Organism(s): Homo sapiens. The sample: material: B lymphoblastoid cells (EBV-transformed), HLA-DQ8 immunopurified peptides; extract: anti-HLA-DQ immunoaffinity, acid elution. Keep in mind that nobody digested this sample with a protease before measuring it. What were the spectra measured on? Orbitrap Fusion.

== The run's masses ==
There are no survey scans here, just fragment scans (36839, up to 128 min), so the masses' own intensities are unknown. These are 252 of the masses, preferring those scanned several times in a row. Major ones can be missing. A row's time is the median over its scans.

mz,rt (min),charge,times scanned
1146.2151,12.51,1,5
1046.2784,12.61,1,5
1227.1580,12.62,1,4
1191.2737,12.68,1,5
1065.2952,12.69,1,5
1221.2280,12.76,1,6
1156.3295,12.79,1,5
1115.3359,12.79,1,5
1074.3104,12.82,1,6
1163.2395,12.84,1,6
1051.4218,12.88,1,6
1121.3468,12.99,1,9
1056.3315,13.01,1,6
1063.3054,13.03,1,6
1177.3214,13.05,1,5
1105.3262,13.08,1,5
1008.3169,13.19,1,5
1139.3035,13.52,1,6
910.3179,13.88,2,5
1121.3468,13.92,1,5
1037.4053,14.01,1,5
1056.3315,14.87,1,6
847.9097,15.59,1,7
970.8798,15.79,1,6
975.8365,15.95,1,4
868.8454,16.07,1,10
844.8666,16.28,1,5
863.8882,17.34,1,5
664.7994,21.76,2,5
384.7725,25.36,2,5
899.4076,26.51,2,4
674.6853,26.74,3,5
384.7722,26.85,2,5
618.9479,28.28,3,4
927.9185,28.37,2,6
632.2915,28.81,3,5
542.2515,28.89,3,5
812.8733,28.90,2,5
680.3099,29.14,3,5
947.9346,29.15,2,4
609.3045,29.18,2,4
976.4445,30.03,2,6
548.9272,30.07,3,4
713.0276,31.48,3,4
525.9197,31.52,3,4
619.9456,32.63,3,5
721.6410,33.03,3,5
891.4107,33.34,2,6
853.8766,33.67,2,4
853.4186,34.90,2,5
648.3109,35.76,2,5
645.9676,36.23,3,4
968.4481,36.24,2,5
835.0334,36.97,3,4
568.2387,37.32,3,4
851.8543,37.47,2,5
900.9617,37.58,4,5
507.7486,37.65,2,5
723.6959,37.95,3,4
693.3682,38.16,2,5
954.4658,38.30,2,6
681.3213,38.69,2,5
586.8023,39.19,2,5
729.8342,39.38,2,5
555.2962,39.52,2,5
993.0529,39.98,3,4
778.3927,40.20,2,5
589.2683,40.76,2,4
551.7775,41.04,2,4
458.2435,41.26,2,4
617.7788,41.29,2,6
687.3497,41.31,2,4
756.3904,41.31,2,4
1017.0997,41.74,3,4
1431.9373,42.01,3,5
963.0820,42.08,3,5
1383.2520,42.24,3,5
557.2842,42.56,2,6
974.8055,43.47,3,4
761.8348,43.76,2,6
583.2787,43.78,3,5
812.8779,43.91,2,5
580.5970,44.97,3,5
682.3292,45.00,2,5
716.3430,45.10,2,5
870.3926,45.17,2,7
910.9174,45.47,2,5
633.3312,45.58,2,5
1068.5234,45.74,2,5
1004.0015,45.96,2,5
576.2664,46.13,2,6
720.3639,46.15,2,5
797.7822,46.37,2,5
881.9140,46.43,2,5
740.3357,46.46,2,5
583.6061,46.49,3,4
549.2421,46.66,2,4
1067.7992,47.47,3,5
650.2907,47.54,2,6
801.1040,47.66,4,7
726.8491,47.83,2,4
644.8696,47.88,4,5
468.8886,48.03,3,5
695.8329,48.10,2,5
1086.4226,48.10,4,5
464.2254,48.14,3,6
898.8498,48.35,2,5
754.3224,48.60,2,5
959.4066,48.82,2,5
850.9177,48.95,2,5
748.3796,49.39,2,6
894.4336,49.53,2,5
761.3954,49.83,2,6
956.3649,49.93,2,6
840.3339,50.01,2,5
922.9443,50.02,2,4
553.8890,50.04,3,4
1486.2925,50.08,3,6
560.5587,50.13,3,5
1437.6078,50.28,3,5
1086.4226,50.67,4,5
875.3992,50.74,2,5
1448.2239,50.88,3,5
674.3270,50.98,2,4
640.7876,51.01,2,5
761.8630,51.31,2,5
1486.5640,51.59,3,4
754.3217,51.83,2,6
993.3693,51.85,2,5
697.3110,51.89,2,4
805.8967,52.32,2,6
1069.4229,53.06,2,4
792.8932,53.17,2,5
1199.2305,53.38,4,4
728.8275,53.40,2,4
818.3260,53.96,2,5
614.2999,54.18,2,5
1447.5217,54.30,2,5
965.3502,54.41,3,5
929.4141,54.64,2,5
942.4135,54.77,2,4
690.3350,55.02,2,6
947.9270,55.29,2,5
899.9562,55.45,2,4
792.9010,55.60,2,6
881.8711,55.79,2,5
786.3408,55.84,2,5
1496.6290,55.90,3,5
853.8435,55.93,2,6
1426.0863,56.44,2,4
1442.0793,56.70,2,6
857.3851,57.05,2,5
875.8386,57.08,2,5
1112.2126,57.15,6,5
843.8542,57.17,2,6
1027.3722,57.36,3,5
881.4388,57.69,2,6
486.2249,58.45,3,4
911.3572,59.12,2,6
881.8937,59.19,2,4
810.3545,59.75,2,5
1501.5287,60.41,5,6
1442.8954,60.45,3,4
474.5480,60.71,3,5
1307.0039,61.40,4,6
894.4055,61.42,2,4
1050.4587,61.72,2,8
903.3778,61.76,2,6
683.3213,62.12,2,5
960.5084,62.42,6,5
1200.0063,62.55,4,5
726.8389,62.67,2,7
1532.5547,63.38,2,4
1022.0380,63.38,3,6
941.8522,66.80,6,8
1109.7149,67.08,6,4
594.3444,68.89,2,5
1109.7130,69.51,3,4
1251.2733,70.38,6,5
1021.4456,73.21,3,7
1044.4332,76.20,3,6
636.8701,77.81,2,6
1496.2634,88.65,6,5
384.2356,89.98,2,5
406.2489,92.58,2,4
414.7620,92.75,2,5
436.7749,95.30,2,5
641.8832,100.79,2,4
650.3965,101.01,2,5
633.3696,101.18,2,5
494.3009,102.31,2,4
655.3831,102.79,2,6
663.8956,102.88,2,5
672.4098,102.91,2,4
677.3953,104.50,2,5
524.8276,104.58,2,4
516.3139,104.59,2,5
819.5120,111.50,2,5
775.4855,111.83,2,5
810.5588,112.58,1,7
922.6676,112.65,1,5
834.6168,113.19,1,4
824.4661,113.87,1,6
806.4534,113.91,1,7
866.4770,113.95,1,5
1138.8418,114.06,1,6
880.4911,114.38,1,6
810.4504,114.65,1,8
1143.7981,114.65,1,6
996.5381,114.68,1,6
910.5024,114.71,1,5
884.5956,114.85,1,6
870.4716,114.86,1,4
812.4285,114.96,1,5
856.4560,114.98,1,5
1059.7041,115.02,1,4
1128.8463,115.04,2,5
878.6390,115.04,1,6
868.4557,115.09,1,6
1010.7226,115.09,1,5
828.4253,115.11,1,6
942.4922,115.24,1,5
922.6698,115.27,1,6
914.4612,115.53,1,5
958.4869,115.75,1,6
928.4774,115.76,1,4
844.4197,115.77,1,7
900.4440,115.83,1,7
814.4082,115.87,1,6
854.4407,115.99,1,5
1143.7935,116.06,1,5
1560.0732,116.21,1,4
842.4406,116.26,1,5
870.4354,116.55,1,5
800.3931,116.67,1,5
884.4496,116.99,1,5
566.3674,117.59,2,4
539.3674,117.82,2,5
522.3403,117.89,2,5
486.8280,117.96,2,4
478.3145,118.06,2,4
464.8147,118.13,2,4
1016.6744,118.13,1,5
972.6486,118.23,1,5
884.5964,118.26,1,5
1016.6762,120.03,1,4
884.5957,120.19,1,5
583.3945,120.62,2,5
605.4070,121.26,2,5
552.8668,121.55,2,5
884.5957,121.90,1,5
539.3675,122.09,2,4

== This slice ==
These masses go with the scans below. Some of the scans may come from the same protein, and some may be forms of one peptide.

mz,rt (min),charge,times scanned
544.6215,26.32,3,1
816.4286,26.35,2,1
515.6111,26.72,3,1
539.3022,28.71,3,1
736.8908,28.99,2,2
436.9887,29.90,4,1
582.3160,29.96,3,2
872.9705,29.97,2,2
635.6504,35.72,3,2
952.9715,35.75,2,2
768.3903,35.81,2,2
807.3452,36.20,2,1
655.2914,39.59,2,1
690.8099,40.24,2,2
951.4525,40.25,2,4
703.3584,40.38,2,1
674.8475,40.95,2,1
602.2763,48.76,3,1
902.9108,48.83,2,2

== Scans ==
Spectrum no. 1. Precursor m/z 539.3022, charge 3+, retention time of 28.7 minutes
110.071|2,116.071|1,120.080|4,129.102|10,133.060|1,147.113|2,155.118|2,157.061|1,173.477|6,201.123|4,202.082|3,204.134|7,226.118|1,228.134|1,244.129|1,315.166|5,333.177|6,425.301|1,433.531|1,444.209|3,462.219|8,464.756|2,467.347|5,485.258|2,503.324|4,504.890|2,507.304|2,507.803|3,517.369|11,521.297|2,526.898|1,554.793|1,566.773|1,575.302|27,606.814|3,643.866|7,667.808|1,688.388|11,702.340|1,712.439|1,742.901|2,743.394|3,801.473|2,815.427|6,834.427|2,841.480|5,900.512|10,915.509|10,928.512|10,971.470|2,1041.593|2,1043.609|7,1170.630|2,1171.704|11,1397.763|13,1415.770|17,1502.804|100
Fragment ions: y1 147.11; y2 204.13; y3 333.18; y4 462.22; y5 575.30; y6 688.39; y7 801.47; y8 915.51; y9 1043.61; y10 1171.70; y11^2+ 643.87; y12 1415.77; y13 1502.80; b2 201.12; b7 815.43; b8 928.51; b8^2+ 464.76; b9 1041.59; b9^2+ 521.30; y1-H2O 129.10; y3-H2O 315.17; y4-H2O 444.21; y12-H2O 1397.76; y13-H2O^2+ 742.90; y13-NH3^2+ 743.39; a8 900.51; internal NI 228.13; internal DK 244.13; internal ILEE 485.26
Candidate: LSEDKKNIILEEGK
ID confidence: very strong, 99%
Alternative assignments: none
Protein: Cofilin-1 (CFL1, P23528)

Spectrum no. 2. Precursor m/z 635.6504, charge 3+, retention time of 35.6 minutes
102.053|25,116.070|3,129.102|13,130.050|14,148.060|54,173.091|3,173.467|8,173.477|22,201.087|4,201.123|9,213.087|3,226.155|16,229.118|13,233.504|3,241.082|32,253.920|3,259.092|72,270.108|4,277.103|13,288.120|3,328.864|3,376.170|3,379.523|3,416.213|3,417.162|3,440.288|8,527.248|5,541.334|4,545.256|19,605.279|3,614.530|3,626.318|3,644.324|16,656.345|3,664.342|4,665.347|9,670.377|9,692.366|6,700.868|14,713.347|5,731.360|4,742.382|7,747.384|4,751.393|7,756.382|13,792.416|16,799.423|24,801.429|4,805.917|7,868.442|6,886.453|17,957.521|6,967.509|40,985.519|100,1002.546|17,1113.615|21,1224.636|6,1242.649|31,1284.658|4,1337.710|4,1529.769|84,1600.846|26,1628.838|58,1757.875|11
Fragment ions: y1 148.06; y2 277.10; y3 376.17; b2 226.16; b4 440.29; b5 541.33; b6 670.38; b7 799.42; b8 886.45; b9 985.52; b10 1113.62; b11 1242.65; b12^2+ 665.35; b13^2+ 700.87; b14 1529.77; b15 1628.84; b16 1757.88; y1-H2O 130.05; y2-H2O 259.09; y10-NH3^2+ 545.26; b8-H2O 868.44; b9-H2O 967.51; b11-H2O 1224.64; b12-H2O^2+ 656.35; b14-H2O^2+ 756.38; b15-H2O^2+ 805.92; a9 957.52; a15 1600.85; internal AE-CO 173.09; internal AE 201.09; internal EV-CO 201.12; internal EV 229.12; internal ESA-H2O 270.11; internal ESA 288.12; internal KESA 416.21; internal ESAE 417.16
Candidate: KPTLTEESVKESAEVEE
ID confidence: very strong, 99%
Alternative assignments: none
Protein: Cadherin-2 (CDH2, P19022)

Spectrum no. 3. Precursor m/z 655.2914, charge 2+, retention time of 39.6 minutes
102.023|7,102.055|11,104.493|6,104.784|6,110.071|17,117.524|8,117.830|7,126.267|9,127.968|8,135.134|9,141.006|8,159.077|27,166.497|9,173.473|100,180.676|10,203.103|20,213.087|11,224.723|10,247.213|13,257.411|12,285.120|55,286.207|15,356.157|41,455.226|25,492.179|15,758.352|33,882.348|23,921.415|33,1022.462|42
Fragment ions: y2 285.12; y3 356.16; y4 455.23; y7 758.35; y8 921.42; y9 1022.46; b2 159.08; imm E 102.06; imm H 110.07
Candidate: TGETYTCVVAHE
ID confidence: very strong, 99%
Alternative assignments: none
Protein: Immunoglobulin heavy constant mu (IGHM, P01871)

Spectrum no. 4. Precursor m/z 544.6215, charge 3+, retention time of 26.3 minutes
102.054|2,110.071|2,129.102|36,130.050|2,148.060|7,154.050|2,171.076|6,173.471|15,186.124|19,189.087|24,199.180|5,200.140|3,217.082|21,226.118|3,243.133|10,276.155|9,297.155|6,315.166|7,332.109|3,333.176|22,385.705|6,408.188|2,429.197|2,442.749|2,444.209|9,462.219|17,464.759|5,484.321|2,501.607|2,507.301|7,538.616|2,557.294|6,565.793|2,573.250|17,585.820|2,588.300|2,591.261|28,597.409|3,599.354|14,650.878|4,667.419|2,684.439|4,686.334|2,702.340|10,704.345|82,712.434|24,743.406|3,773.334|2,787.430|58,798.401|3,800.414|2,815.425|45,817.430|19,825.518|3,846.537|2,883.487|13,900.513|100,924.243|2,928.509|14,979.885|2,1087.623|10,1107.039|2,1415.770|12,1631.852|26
Fragment ions: y1 148.06; y2 276.16; y3 333.18; y4 462.22; y5 591.26; y6 704.35; y7 817.43; y11^2+ 650.88; y12 1415.77; b2 217.08; b3 332.11; b5 588.30; b6 702.34; b7 815.43; b8 928.51; b8^2+ 464.76; b10^2+ 585.82; y1-H2O 130.05; y3-H2O 315.17; y4-H2O 444.21; y5-H2O 573.25; y6-H2O 686.33; b7-NH3 798.40; a2 189.09; a7 787.43; a8 900.51; precursor-H2O^3+ 538.62; precursor 1631.85; internal GK 186.12; internal LE 243.13; internal LEEG 429.20; internal KKNI 484.32; imm E 102.05
Candidate: SEDKKNIILEEGKE
ID confidence: very strong, 99%
Alternative assignments: none
Protein: Cofilin-1 (CFL1, P23528)

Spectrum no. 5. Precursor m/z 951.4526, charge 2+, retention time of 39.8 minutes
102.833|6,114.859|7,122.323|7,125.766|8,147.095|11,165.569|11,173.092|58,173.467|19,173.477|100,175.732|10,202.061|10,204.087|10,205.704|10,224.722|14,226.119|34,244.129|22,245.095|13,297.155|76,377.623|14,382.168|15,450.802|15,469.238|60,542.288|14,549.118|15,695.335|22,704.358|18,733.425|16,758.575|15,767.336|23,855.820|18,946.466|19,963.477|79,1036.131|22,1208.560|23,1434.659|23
Fragment ions: y2 173.09; y3 244.13; y5 469.24; y7 695.34; b6 704.36; b9 963.48; y3-H2O 226.12; y10-CH4SO 946.47; internal PQA 297.16
Candidate: SPEKYVTSAPM(ox)PEPQAPG
ID confidence: strong, 90%
Alternative assignments: none
Protein: Immunoglobulin heavy constant mu (IGHM, P01871) (or a close relative)

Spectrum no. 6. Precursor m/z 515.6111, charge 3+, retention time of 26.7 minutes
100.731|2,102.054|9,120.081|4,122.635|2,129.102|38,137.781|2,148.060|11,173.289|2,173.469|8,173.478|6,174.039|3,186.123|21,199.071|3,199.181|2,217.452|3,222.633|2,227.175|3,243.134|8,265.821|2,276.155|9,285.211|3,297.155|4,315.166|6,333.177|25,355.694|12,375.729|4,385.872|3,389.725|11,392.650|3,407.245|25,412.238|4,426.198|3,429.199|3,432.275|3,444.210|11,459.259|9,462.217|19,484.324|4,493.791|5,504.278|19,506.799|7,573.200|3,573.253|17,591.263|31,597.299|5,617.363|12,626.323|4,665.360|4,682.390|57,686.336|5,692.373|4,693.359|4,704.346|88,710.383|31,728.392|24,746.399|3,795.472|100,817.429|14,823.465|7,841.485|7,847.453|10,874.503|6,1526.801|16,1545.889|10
Relative to scan 4, this peptide measures about 87.03 Da lighter. The peaks in common include scan 4's y1, y2, y3, y4, y5, y6 and y7. Moved by the same mass: scan 4's b7 to 728.39 (b6 here).
Fragment ions: y1 148.06; y2 276.16; y3 333.18; y4 462.22; y5 591.26; y6 704.35; y7 817.43; b6 728.39; y3-H2O 315.17; y4-H2O 444.21; y5-H2O 573.25; y6-H2O 686.34; b5-H2O 597.30; b6-H2O 710.38; b6-H2O^2+ 355.69; b7-H2O 823.47; b7-H2O^2+ 412.24; a1 102.05; internal GK 186.12; internal II-CO 199.18; internal II 227.18; internal LE 243.13; internal LEEG 429.20; internal KKNI 484.32
Candidate: EDKKNIILEEGKE
ID confidence: very strong, 99%
Alternative assignments: none
Protein: Cofilin-1 (CFL1, P23528)

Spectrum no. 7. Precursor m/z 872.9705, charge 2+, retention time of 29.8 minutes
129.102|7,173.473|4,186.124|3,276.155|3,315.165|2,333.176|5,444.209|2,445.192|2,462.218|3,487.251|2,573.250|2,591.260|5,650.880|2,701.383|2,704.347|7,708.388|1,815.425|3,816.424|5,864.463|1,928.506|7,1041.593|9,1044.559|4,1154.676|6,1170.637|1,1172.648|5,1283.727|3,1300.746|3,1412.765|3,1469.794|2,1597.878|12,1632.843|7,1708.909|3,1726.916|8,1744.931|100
Relative to scan 4, this peptide measures about 113.08 Da heavier. Shared peaks include scan 4's y2, y3, y4, y5, y6 and y11^2+. Shifted by that mass: scan 4's b3 to 445.19 (b4 here), b5 to 701.38 (b6 here), b6 to 815.43 (b7 here), b7 to 928.51 (b8 here), b8 to 1041.59 (b9 here).
Fragment ions: y2 276.16; y3 333.18; y4 462.22; y5 591.26; y6 704.35; y9 1044.56; y10 1172.65; y11 1300.75; y11^2+ 650.88; y12^2+ 708.39; y14^2+ 816.42; b4 445.19; b6 701.38; b7 815.43; b8 928.51; b9 1041.59; b10 1154.68; b11 1283.73; b12 1412.77; b13 1469.79; b14 1597.88; y3-H2O 315.17; y4-H2O 444.21; y5-H2O 573.25; precursor-NH3^2+ 864.46; precursor 1744.93; internal GK 186.12
Candidate: LSEDKKNIILEEGKE
ID confidence: very strong, 99%
Alternative assignments: none
Protein: Cofilin-1 (CFL1, P23528)

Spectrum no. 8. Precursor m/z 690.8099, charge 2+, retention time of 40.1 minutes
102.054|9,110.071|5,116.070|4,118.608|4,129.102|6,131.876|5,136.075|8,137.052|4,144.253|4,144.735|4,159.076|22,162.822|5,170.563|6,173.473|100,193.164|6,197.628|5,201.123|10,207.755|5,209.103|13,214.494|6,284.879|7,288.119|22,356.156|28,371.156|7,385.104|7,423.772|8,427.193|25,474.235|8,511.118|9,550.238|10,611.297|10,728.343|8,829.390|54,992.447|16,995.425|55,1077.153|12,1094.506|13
Relative to scan 3, this peptide measures about 71.04 Da heavier. Recurring here: scan 3's b2. Moved by the same mass: scan 3's y2 to 356.16 (y3 here), y3 to 427.19 (y4 here), y7 to 829.39 (y8 here), y8 to 992.45 (y9 here).
Fragment ions: y3 356.16; y4 427.19; y7 728.34; y8 829.39; y9 992.45; b2 159.08; b3 288.12; b4-H2O 371.16; imm E 102.05; imm H 110.07; imm Y 136.08
Candidate: TGETYTCVVAHEA
ID confidence: very strong, 99%
Alternative assignments: none
Protein: Immunoglobulin heavy constant mu (IGHM, P01871)

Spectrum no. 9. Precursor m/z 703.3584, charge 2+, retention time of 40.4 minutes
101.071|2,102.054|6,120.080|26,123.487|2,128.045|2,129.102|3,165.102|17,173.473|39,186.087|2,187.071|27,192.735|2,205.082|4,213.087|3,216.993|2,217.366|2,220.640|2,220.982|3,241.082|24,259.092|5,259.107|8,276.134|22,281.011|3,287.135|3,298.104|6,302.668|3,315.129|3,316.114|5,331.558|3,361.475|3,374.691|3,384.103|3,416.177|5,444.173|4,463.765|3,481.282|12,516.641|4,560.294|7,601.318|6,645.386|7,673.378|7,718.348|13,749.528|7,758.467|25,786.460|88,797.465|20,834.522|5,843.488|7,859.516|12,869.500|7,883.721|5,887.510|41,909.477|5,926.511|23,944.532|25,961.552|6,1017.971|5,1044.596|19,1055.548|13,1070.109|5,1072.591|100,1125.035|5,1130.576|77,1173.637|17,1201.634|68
Fragment ions: y2 205.08; y11 1130.58; b2 276.13; b5 560.29; b6 673.38; b7 786.46; b8 887.51; b9 944.53; b10 1072.59; b11 1201.63; b11^2+ 601.32; y2-H2O 187.07; y3-H2O 316.11; y4-H2O 444.17; b2-NH3 259.11; b8-H2O 869.50; b9-H2O^2+ 463.77; a6 645.39; a7 758.47; a8 859.52; a10 1044.60; a11 1173.64; internal QG 186.09; internal EE-H2O 241.08; internal EE 259.09; internal TGQ 287.14; internal GQE 315.13; internal TGQE 416.18; imm Q 101.07; imm E 102.05; imm F 120.08
Candidate: FQGARIITGQEEG
ID confidence: very strong, 99%
Alternative assignments: none
Protein: Ectonucleoside triphosphate diphosphohydrolase 1 (ENTPD1, P49961)

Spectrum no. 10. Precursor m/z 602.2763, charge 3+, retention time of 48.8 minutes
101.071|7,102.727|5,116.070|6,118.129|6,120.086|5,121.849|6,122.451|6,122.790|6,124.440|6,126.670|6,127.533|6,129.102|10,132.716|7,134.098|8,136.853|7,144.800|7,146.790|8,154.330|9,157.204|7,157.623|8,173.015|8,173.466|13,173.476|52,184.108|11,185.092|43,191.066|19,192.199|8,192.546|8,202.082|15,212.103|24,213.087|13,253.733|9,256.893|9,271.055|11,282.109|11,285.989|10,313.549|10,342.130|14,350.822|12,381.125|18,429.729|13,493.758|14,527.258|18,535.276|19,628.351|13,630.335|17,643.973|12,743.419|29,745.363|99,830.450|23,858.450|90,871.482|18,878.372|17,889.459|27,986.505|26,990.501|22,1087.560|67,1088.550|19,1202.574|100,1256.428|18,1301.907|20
Fragment ions: y2 191.07; b2 213.09; b5 527.26; b7 745.36; b8 858.45; b8^2+ 429.73; b9 986.51; b9^2+ 493.76; b10 1087.56; b11 1202.57; b10-H2O^2+ 535.28; a2 185.09; a8 830.45; internal PN-CO 184.11; internal NS 202.08; internal PN 212.10; internal PTGRFA 630.34; imm Q 101.07
Candidate: DPTGRFAIQTDPNSNDG
ID confidence: very strong, 99%
Alternative assignments: none
Protein: Cadherin-2 (CDH2, P19022)

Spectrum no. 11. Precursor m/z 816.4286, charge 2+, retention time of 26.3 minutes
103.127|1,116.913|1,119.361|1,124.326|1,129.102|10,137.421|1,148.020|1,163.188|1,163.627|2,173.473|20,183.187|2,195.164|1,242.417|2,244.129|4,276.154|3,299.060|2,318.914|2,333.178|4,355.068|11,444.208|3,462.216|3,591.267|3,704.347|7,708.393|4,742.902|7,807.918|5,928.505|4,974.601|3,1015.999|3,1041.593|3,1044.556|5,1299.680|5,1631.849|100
The same neutral mass as scan 4, in a different charge state and at about the same time. Shared peaks include that scan's b8, y2, y3, y4, y5 and y6.
Fragment ions: y2 276.15; y3 333.18; y4 462.22; y5 591.27; y6 704.35; y9 1044.56; y12^2+ 708.39; b8 928.51; b9 1041.59; b11 1299.68; b13^2+ 742.90; y4-H2O 444.21; precursor-NH3^2+ 807.92; precursor 1631.85
Candidate: SEDKKNIILEEGKE
ID confidence: very strong, 99%
Alternative assignments: none
Protein: Cofilin-1 (CFL1, P23528)

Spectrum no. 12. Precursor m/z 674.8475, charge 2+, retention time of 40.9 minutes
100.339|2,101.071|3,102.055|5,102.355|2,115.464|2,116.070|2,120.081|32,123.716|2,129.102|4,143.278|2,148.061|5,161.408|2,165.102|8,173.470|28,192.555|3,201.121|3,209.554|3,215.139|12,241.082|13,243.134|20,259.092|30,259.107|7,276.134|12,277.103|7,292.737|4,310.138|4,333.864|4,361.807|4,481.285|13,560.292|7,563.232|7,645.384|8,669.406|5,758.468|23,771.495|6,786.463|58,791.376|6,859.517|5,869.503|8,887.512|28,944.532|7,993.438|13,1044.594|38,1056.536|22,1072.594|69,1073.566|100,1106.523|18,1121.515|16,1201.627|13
Compared with scan 9, this peptide measures about 57.02 Da lighter. The peaks in common include that scan's b2, b5, b7, b8, b9, b10 and b11. Moved by the same mass: scan 9's y2 to 148.06 (y1 here), y11 to 1073.57 (y10 here).
Fragment ions: y1 148.06; y2 277.10; y5 563.23; y10 1073.57; b2 276.13; b5 560.29; b7 786.46; b8 887.51; b9 944.53; b10 1072.59; b11 1201.63; y2-H2O 259.09; y10-NH3 1056.54; b2-NH3 259.11; b8-H2O 869.50; a7 758.47; a8 859.52; a10 1044.59; internal IT 215.14; imm Q 101.07; imm E 102.06; imm F 120.08
Candidate: FQGARIITGQEE
ID confidence: very strong, 99%
Alternative assignments: none
Protein: Ectonucleoside triphosphate diphosphohydrolase 1 (ENTPD1, P49961)

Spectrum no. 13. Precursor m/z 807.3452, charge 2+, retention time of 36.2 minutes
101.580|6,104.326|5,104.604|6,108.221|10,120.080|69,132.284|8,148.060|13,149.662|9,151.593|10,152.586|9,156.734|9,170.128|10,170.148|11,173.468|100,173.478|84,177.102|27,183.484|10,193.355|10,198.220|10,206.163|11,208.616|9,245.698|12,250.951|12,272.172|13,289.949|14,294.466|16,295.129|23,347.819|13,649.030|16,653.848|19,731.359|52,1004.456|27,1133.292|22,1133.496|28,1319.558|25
Fragment ions: y1 148.06; y2 295.13; b7 731.36; b10 1004.46; b11 1133.50; b13 1319.56; imm F 120.08
Candidate: KSTEGEVSADEEGFE
ID confidence: strong, 90%
Alternative assignments: none
Protein: Immunoglobulin heavy constant mu (IGHM, P01871)

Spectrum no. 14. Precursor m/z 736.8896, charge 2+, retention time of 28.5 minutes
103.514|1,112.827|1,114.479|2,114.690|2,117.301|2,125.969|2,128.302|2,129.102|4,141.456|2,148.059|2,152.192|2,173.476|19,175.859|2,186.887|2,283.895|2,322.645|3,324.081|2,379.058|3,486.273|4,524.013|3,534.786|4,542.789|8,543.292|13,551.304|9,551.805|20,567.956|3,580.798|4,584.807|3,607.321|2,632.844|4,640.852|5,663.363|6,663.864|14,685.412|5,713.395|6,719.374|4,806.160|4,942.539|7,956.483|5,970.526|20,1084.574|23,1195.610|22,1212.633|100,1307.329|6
Fragment ions: y1 148.06; b4 486.27; b9 970.53; b10 1084.57; b10^2+ 542.79; b11 1212.63; b12^2+ 663.36; b11-NH3 1195.61; a9 942.54
Candidate: IFQPEGKIGNQLE
ID confidence: moderate, 70%
Alternative assignments: none
Protein: Zinc finger protein 888 (ZNF888, P0CJ79), if the peptide is right

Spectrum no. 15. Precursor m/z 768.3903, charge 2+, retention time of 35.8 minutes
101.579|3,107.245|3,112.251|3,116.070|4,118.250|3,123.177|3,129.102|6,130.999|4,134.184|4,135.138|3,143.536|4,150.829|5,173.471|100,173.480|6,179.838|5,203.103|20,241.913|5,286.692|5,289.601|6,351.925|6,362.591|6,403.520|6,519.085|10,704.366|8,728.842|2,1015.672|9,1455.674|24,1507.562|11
Fragment ions: none made
Candidate: no peptide assigned

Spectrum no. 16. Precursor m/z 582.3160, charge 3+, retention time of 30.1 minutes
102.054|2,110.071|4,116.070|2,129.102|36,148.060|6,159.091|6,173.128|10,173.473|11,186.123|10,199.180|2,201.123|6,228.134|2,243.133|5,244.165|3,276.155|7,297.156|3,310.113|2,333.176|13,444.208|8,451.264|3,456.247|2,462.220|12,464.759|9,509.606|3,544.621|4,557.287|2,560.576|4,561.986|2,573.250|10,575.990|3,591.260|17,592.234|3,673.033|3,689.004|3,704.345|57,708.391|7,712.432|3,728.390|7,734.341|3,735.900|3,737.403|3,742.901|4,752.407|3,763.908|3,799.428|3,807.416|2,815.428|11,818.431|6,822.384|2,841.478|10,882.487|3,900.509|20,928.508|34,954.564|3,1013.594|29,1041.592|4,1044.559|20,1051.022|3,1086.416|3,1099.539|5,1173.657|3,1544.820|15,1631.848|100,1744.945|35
Same neutral mass as scan 7, in a different charge state and at about the same time. Recurring here: scan 7's b9, y2, y3, y4, y5, y6, y9 and y12^2+.
Fragment ions: y1 148.06; y2 276.16; y3 333.18; y4 462.22; y5 591.26; y6 704.35; y9 1044.56; y12^2+ 708.39; y13 1544.82; y14 1631.85; y14^3+ 544.62; b2 201.12; b7 815.43; b8 928.51; b8^2+ 464.76; b9 1041.59; y4-H2O 444.21; y5-H2O 573.25; y13-H2O^2+ 763.91; y14-H2O^2+ 807.42; b8-NH3^2+ 456.25; a2 173.13; a8 900.51; a9 1013.59; internal GK 186.12; internal NI 228.13; internal LE 243.13; imm E 102.05
Candidate: LSEDKKNIILEEGKE
ID confidence: very strong, 99%
Alternative assignments: none
Protein: Cofilin-1 (CFL1, P23528)

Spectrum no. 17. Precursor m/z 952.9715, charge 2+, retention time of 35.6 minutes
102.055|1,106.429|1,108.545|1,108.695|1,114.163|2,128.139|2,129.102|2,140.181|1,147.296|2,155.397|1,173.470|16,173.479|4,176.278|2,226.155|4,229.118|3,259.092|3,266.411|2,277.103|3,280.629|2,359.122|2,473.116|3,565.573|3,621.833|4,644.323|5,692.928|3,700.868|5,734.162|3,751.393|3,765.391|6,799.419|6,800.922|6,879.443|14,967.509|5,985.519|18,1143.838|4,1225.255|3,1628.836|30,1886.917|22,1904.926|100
The same neutral mass as scan 2, in a different charge state and at about the same time. The peaks in common include scan 2's b2, b7, b9, b13^2+, b15 and y2.
Fragment ions: y2 277.10; b2 226.16; b7 799.42; b9 985.52; b11^2+ 621.83; b13^2+ 700.87; b14^2+ 765.39; b15 1628.84; b16^2+ 879.44; y2-H2O 259.09; b9-H2O 967.51; precursor 1904.93; imm E 102.06
Candidate: KPTLTEESVKESAEVEE
ID confidence: very strong, 99%
Alternative assignments: none
Protein: Cadherin-2 (CDH2, P19022)

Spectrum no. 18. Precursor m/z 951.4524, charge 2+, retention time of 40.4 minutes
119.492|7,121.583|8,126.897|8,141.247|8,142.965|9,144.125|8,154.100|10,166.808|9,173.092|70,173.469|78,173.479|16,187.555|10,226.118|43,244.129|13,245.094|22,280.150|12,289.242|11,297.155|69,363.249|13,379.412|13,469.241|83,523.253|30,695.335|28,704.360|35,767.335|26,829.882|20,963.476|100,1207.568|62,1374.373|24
Same precursor as scan 5. Shared peaks include that scan's b6, b9, y2, y3, y5 and y7.
Fragment ions: y2 173.09; y3 244.13; y5 469.24; y7 695.34; b6 704.36; b9 963.48; b11 1207.57; b15^2+ 829.88; y3-H2O 226.12; internal PM(ox) 245.09; internal PQA 297.16; internal PEPQA 523.25
Candidate: SPEKYVTSAPM(ox)PEPQAPG
ID confidence: strong, 90%
Alternative assignments: none
Protein: Immunoglobulin heavy constant mu (IGHM, P01871) (or a close relative)

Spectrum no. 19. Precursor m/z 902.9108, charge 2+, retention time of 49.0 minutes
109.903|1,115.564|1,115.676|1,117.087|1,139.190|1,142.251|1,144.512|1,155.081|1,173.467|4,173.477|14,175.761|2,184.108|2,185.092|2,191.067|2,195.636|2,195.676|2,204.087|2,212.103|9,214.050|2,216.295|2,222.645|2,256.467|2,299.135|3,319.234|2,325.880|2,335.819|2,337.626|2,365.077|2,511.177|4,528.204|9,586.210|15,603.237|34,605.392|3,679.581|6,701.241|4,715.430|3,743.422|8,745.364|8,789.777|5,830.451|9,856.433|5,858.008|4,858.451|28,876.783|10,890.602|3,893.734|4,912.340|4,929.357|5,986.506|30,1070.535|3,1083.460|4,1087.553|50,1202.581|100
Same neutral mass as scan 10, at another charge and at about the same time. Shared peaks include scan 10's b7, b8, b9, b10, b11 and y2.
Fragment ions: y2 191.07; y6 603.24; b7 745.36; b8 858.45; b9 986.51; b10 1087.55; b11 1202.58; y6-NH3 586.21; y7-NH3 701.24; y9-H2O 929.36; b10-NH3 1070.54; a2 185.09; a8 830.45; internal PN-CO 184.11; internal PN 212.10; internal PNS 299.14; internal PNSND 528.20
Candidate: DPTGRFAIQTDPNSNDG
ID confidence: strong, 90%
Alternative assignments: none
Protein: Cadherin-2 (CDH2, P19022)

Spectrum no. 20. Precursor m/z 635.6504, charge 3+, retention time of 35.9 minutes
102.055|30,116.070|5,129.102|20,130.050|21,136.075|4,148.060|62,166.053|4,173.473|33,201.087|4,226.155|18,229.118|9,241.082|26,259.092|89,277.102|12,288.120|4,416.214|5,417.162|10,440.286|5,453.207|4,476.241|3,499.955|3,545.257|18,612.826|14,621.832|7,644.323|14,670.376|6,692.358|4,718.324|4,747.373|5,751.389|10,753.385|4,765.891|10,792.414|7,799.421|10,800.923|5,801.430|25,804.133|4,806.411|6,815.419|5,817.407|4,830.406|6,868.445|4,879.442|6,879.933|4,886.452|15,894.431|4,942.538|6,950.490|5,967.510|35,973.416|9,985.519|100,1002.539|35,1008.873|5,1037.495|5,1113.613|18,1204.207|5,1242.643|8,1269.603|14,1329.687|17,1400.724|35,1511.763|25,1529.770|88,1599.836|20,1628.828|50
The same precursor as scan 2 and at about the same time. Shared peaks include that scan's b7, b8, b9, b10, b14, b15, y1 and y2.
Fragment ions: y1 148.06; y2 277.10; b2 226.16; b4 440.29; b6 670.38; b7 799.42; b8 886.45; b9 985.52; b10 1113.61; b11^2+ 621.83; b12 1329.69; b13 1400.72; b14 1529.77; b15 1628.83; b16^2+ 879.44; y1-H2O 130.05; y2-H2O 259.09; b8-H2O 868.45; b9-H2O 967.51; b11-H2O^2+ 612.83; b13-NH3^2+ 692.36; b14-H2O 1511.76; b15-NH3^2+ 806.41; internal AE 201.09; internal EV 229.12; internal ESA 288.12; internal KESA 416.21; internal ESAE 417.16; imm E 102.06
Candidate: KPTLTEESVKESAEVEE
ID confidence: very strong, 99%
Alternative assignments: none
Protein: Cadherin-2 (CDH2, P19022)

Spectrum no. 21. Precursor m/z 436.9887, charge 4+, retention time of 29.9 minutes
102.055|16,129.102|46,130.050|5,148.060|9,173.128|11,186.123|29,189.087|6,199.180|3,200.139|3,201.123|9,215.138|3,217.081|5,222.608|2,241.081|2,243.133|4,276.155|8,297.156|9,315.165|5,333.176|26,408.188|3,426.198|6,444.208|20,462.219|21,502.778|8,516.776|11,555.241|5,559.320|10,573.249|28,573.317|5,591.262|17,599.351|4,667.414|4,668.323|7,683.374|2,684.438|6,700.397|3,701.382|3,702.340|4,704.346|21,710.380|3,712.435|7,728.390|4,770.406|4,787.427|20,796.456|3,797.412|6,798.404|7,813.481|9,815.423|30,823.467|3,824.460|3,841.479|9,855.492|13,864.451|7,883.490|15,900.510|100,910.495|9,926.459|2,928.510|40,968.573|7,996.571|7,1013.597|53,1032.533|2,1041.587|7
Same neutral mass as scan 16, at another charge and at about the same time. Shared peaks include that scan's b8, b9, y1, y2, y3, y4, y5 and y6.
Fragment ions: y1 148.06; y2 276.16; y3 333.18; y4 462.22; y5 591.26; y6 704.35; b2 201.12; b6 701.38; b7 815.42; b8 928.51; b9 1041.59; y1-H2O 130.05; y3-H2O 315.17; y4-H2O 444.21; y4-H2O^2+ 222.61; y5-H2O 573.25; b6-H2O 683.37; b7-H2O 797.41; b7-NH3 798.40; b8-H2O 910.50; a2 173.13; a7 787.43; a8 900.51; a9 1013.60; imm E 102.06
Candidate: LSEDKKNIILEEGKE
ID confidence: very strong, 99%
Alternative assignments: none
Protein: Cofilin-1 (CFL1, P23528)

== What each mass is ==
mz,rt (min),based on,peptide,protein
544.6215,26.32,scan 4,SEDKKNIILEEGKE,CFL1
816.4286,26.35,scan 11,SEDKKNIILEEGKE,CFL1
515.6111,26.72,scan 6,EDKKNIILEEGKE,CFL1
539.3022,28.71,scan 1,LSEDKKNIILEEGK,CFL1
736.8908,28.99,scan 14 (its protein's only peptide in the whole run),IFQPEGKIGNQLE (uncertain),"ZNF888, if the peptide is right (rests on one peptide)"
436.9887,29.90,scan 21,LSEDKKNIILEEGKE,CFL1
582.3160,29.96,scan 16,LSEDKKNIILEEGKE,CFL1
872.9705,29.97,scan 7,LSEDKKNIILEEGKE,CFL1
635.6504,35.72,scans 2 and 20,KPTLTEESVKESAEVEE,CDH2
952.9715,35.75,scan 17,KPTLTEESVKESAEVEE,CDH2
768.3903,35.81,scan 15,unknown,-
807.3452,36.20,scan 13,KSTEGEVSADEEGFE,IGHM
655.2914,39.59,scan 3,TGETYTCVVAHE,IGHM
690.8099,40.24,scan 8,TGETYTCVVAHEA,IGHM
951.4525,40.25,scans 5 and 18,SPEKYVTSAPM(ox)PEPQAPG,IGHM (or a close relative)
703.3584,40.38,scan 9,FQGARIITGQEEG,ENTPD1
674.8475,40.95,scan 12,FQGARIITGQEE,ENTPD1
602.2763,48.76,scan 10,DPTGRFAIQTDPNSNDG,CDH2
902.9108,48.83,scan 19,DPTGRFAIQTDPNSNDG,CDH2

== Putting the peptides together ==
- Scans 1, 4, 6, 7, 11, 16 and 21: 4 peptides of Cofilin-1 (CFL1, P23528). These scans cover residues 40-54 of its 166 residues.
- Scans 2, 10, 17, 19 and 20: 2 peptides of Cadherin-2 (CDH2, P19022). These scans cover residues 124-140 and 426-442 of its 906 residues.
- Scans 3, 5, 8, 13 and 18: 4 peptides of Immunoglobulin heavy constant mu (IGHM, P01871). These scans cover residues 373-390, 407-419 and 431-445 of its 474 residues. 1 of the peptides could also come from a close relative.
- Scans 9 and 12: 2 peptides of Ectonucleoside triphosphate diphosphohydrolase 1 (ENTPD1, P49961). These scans cover residues 163-175 of its 510 residues.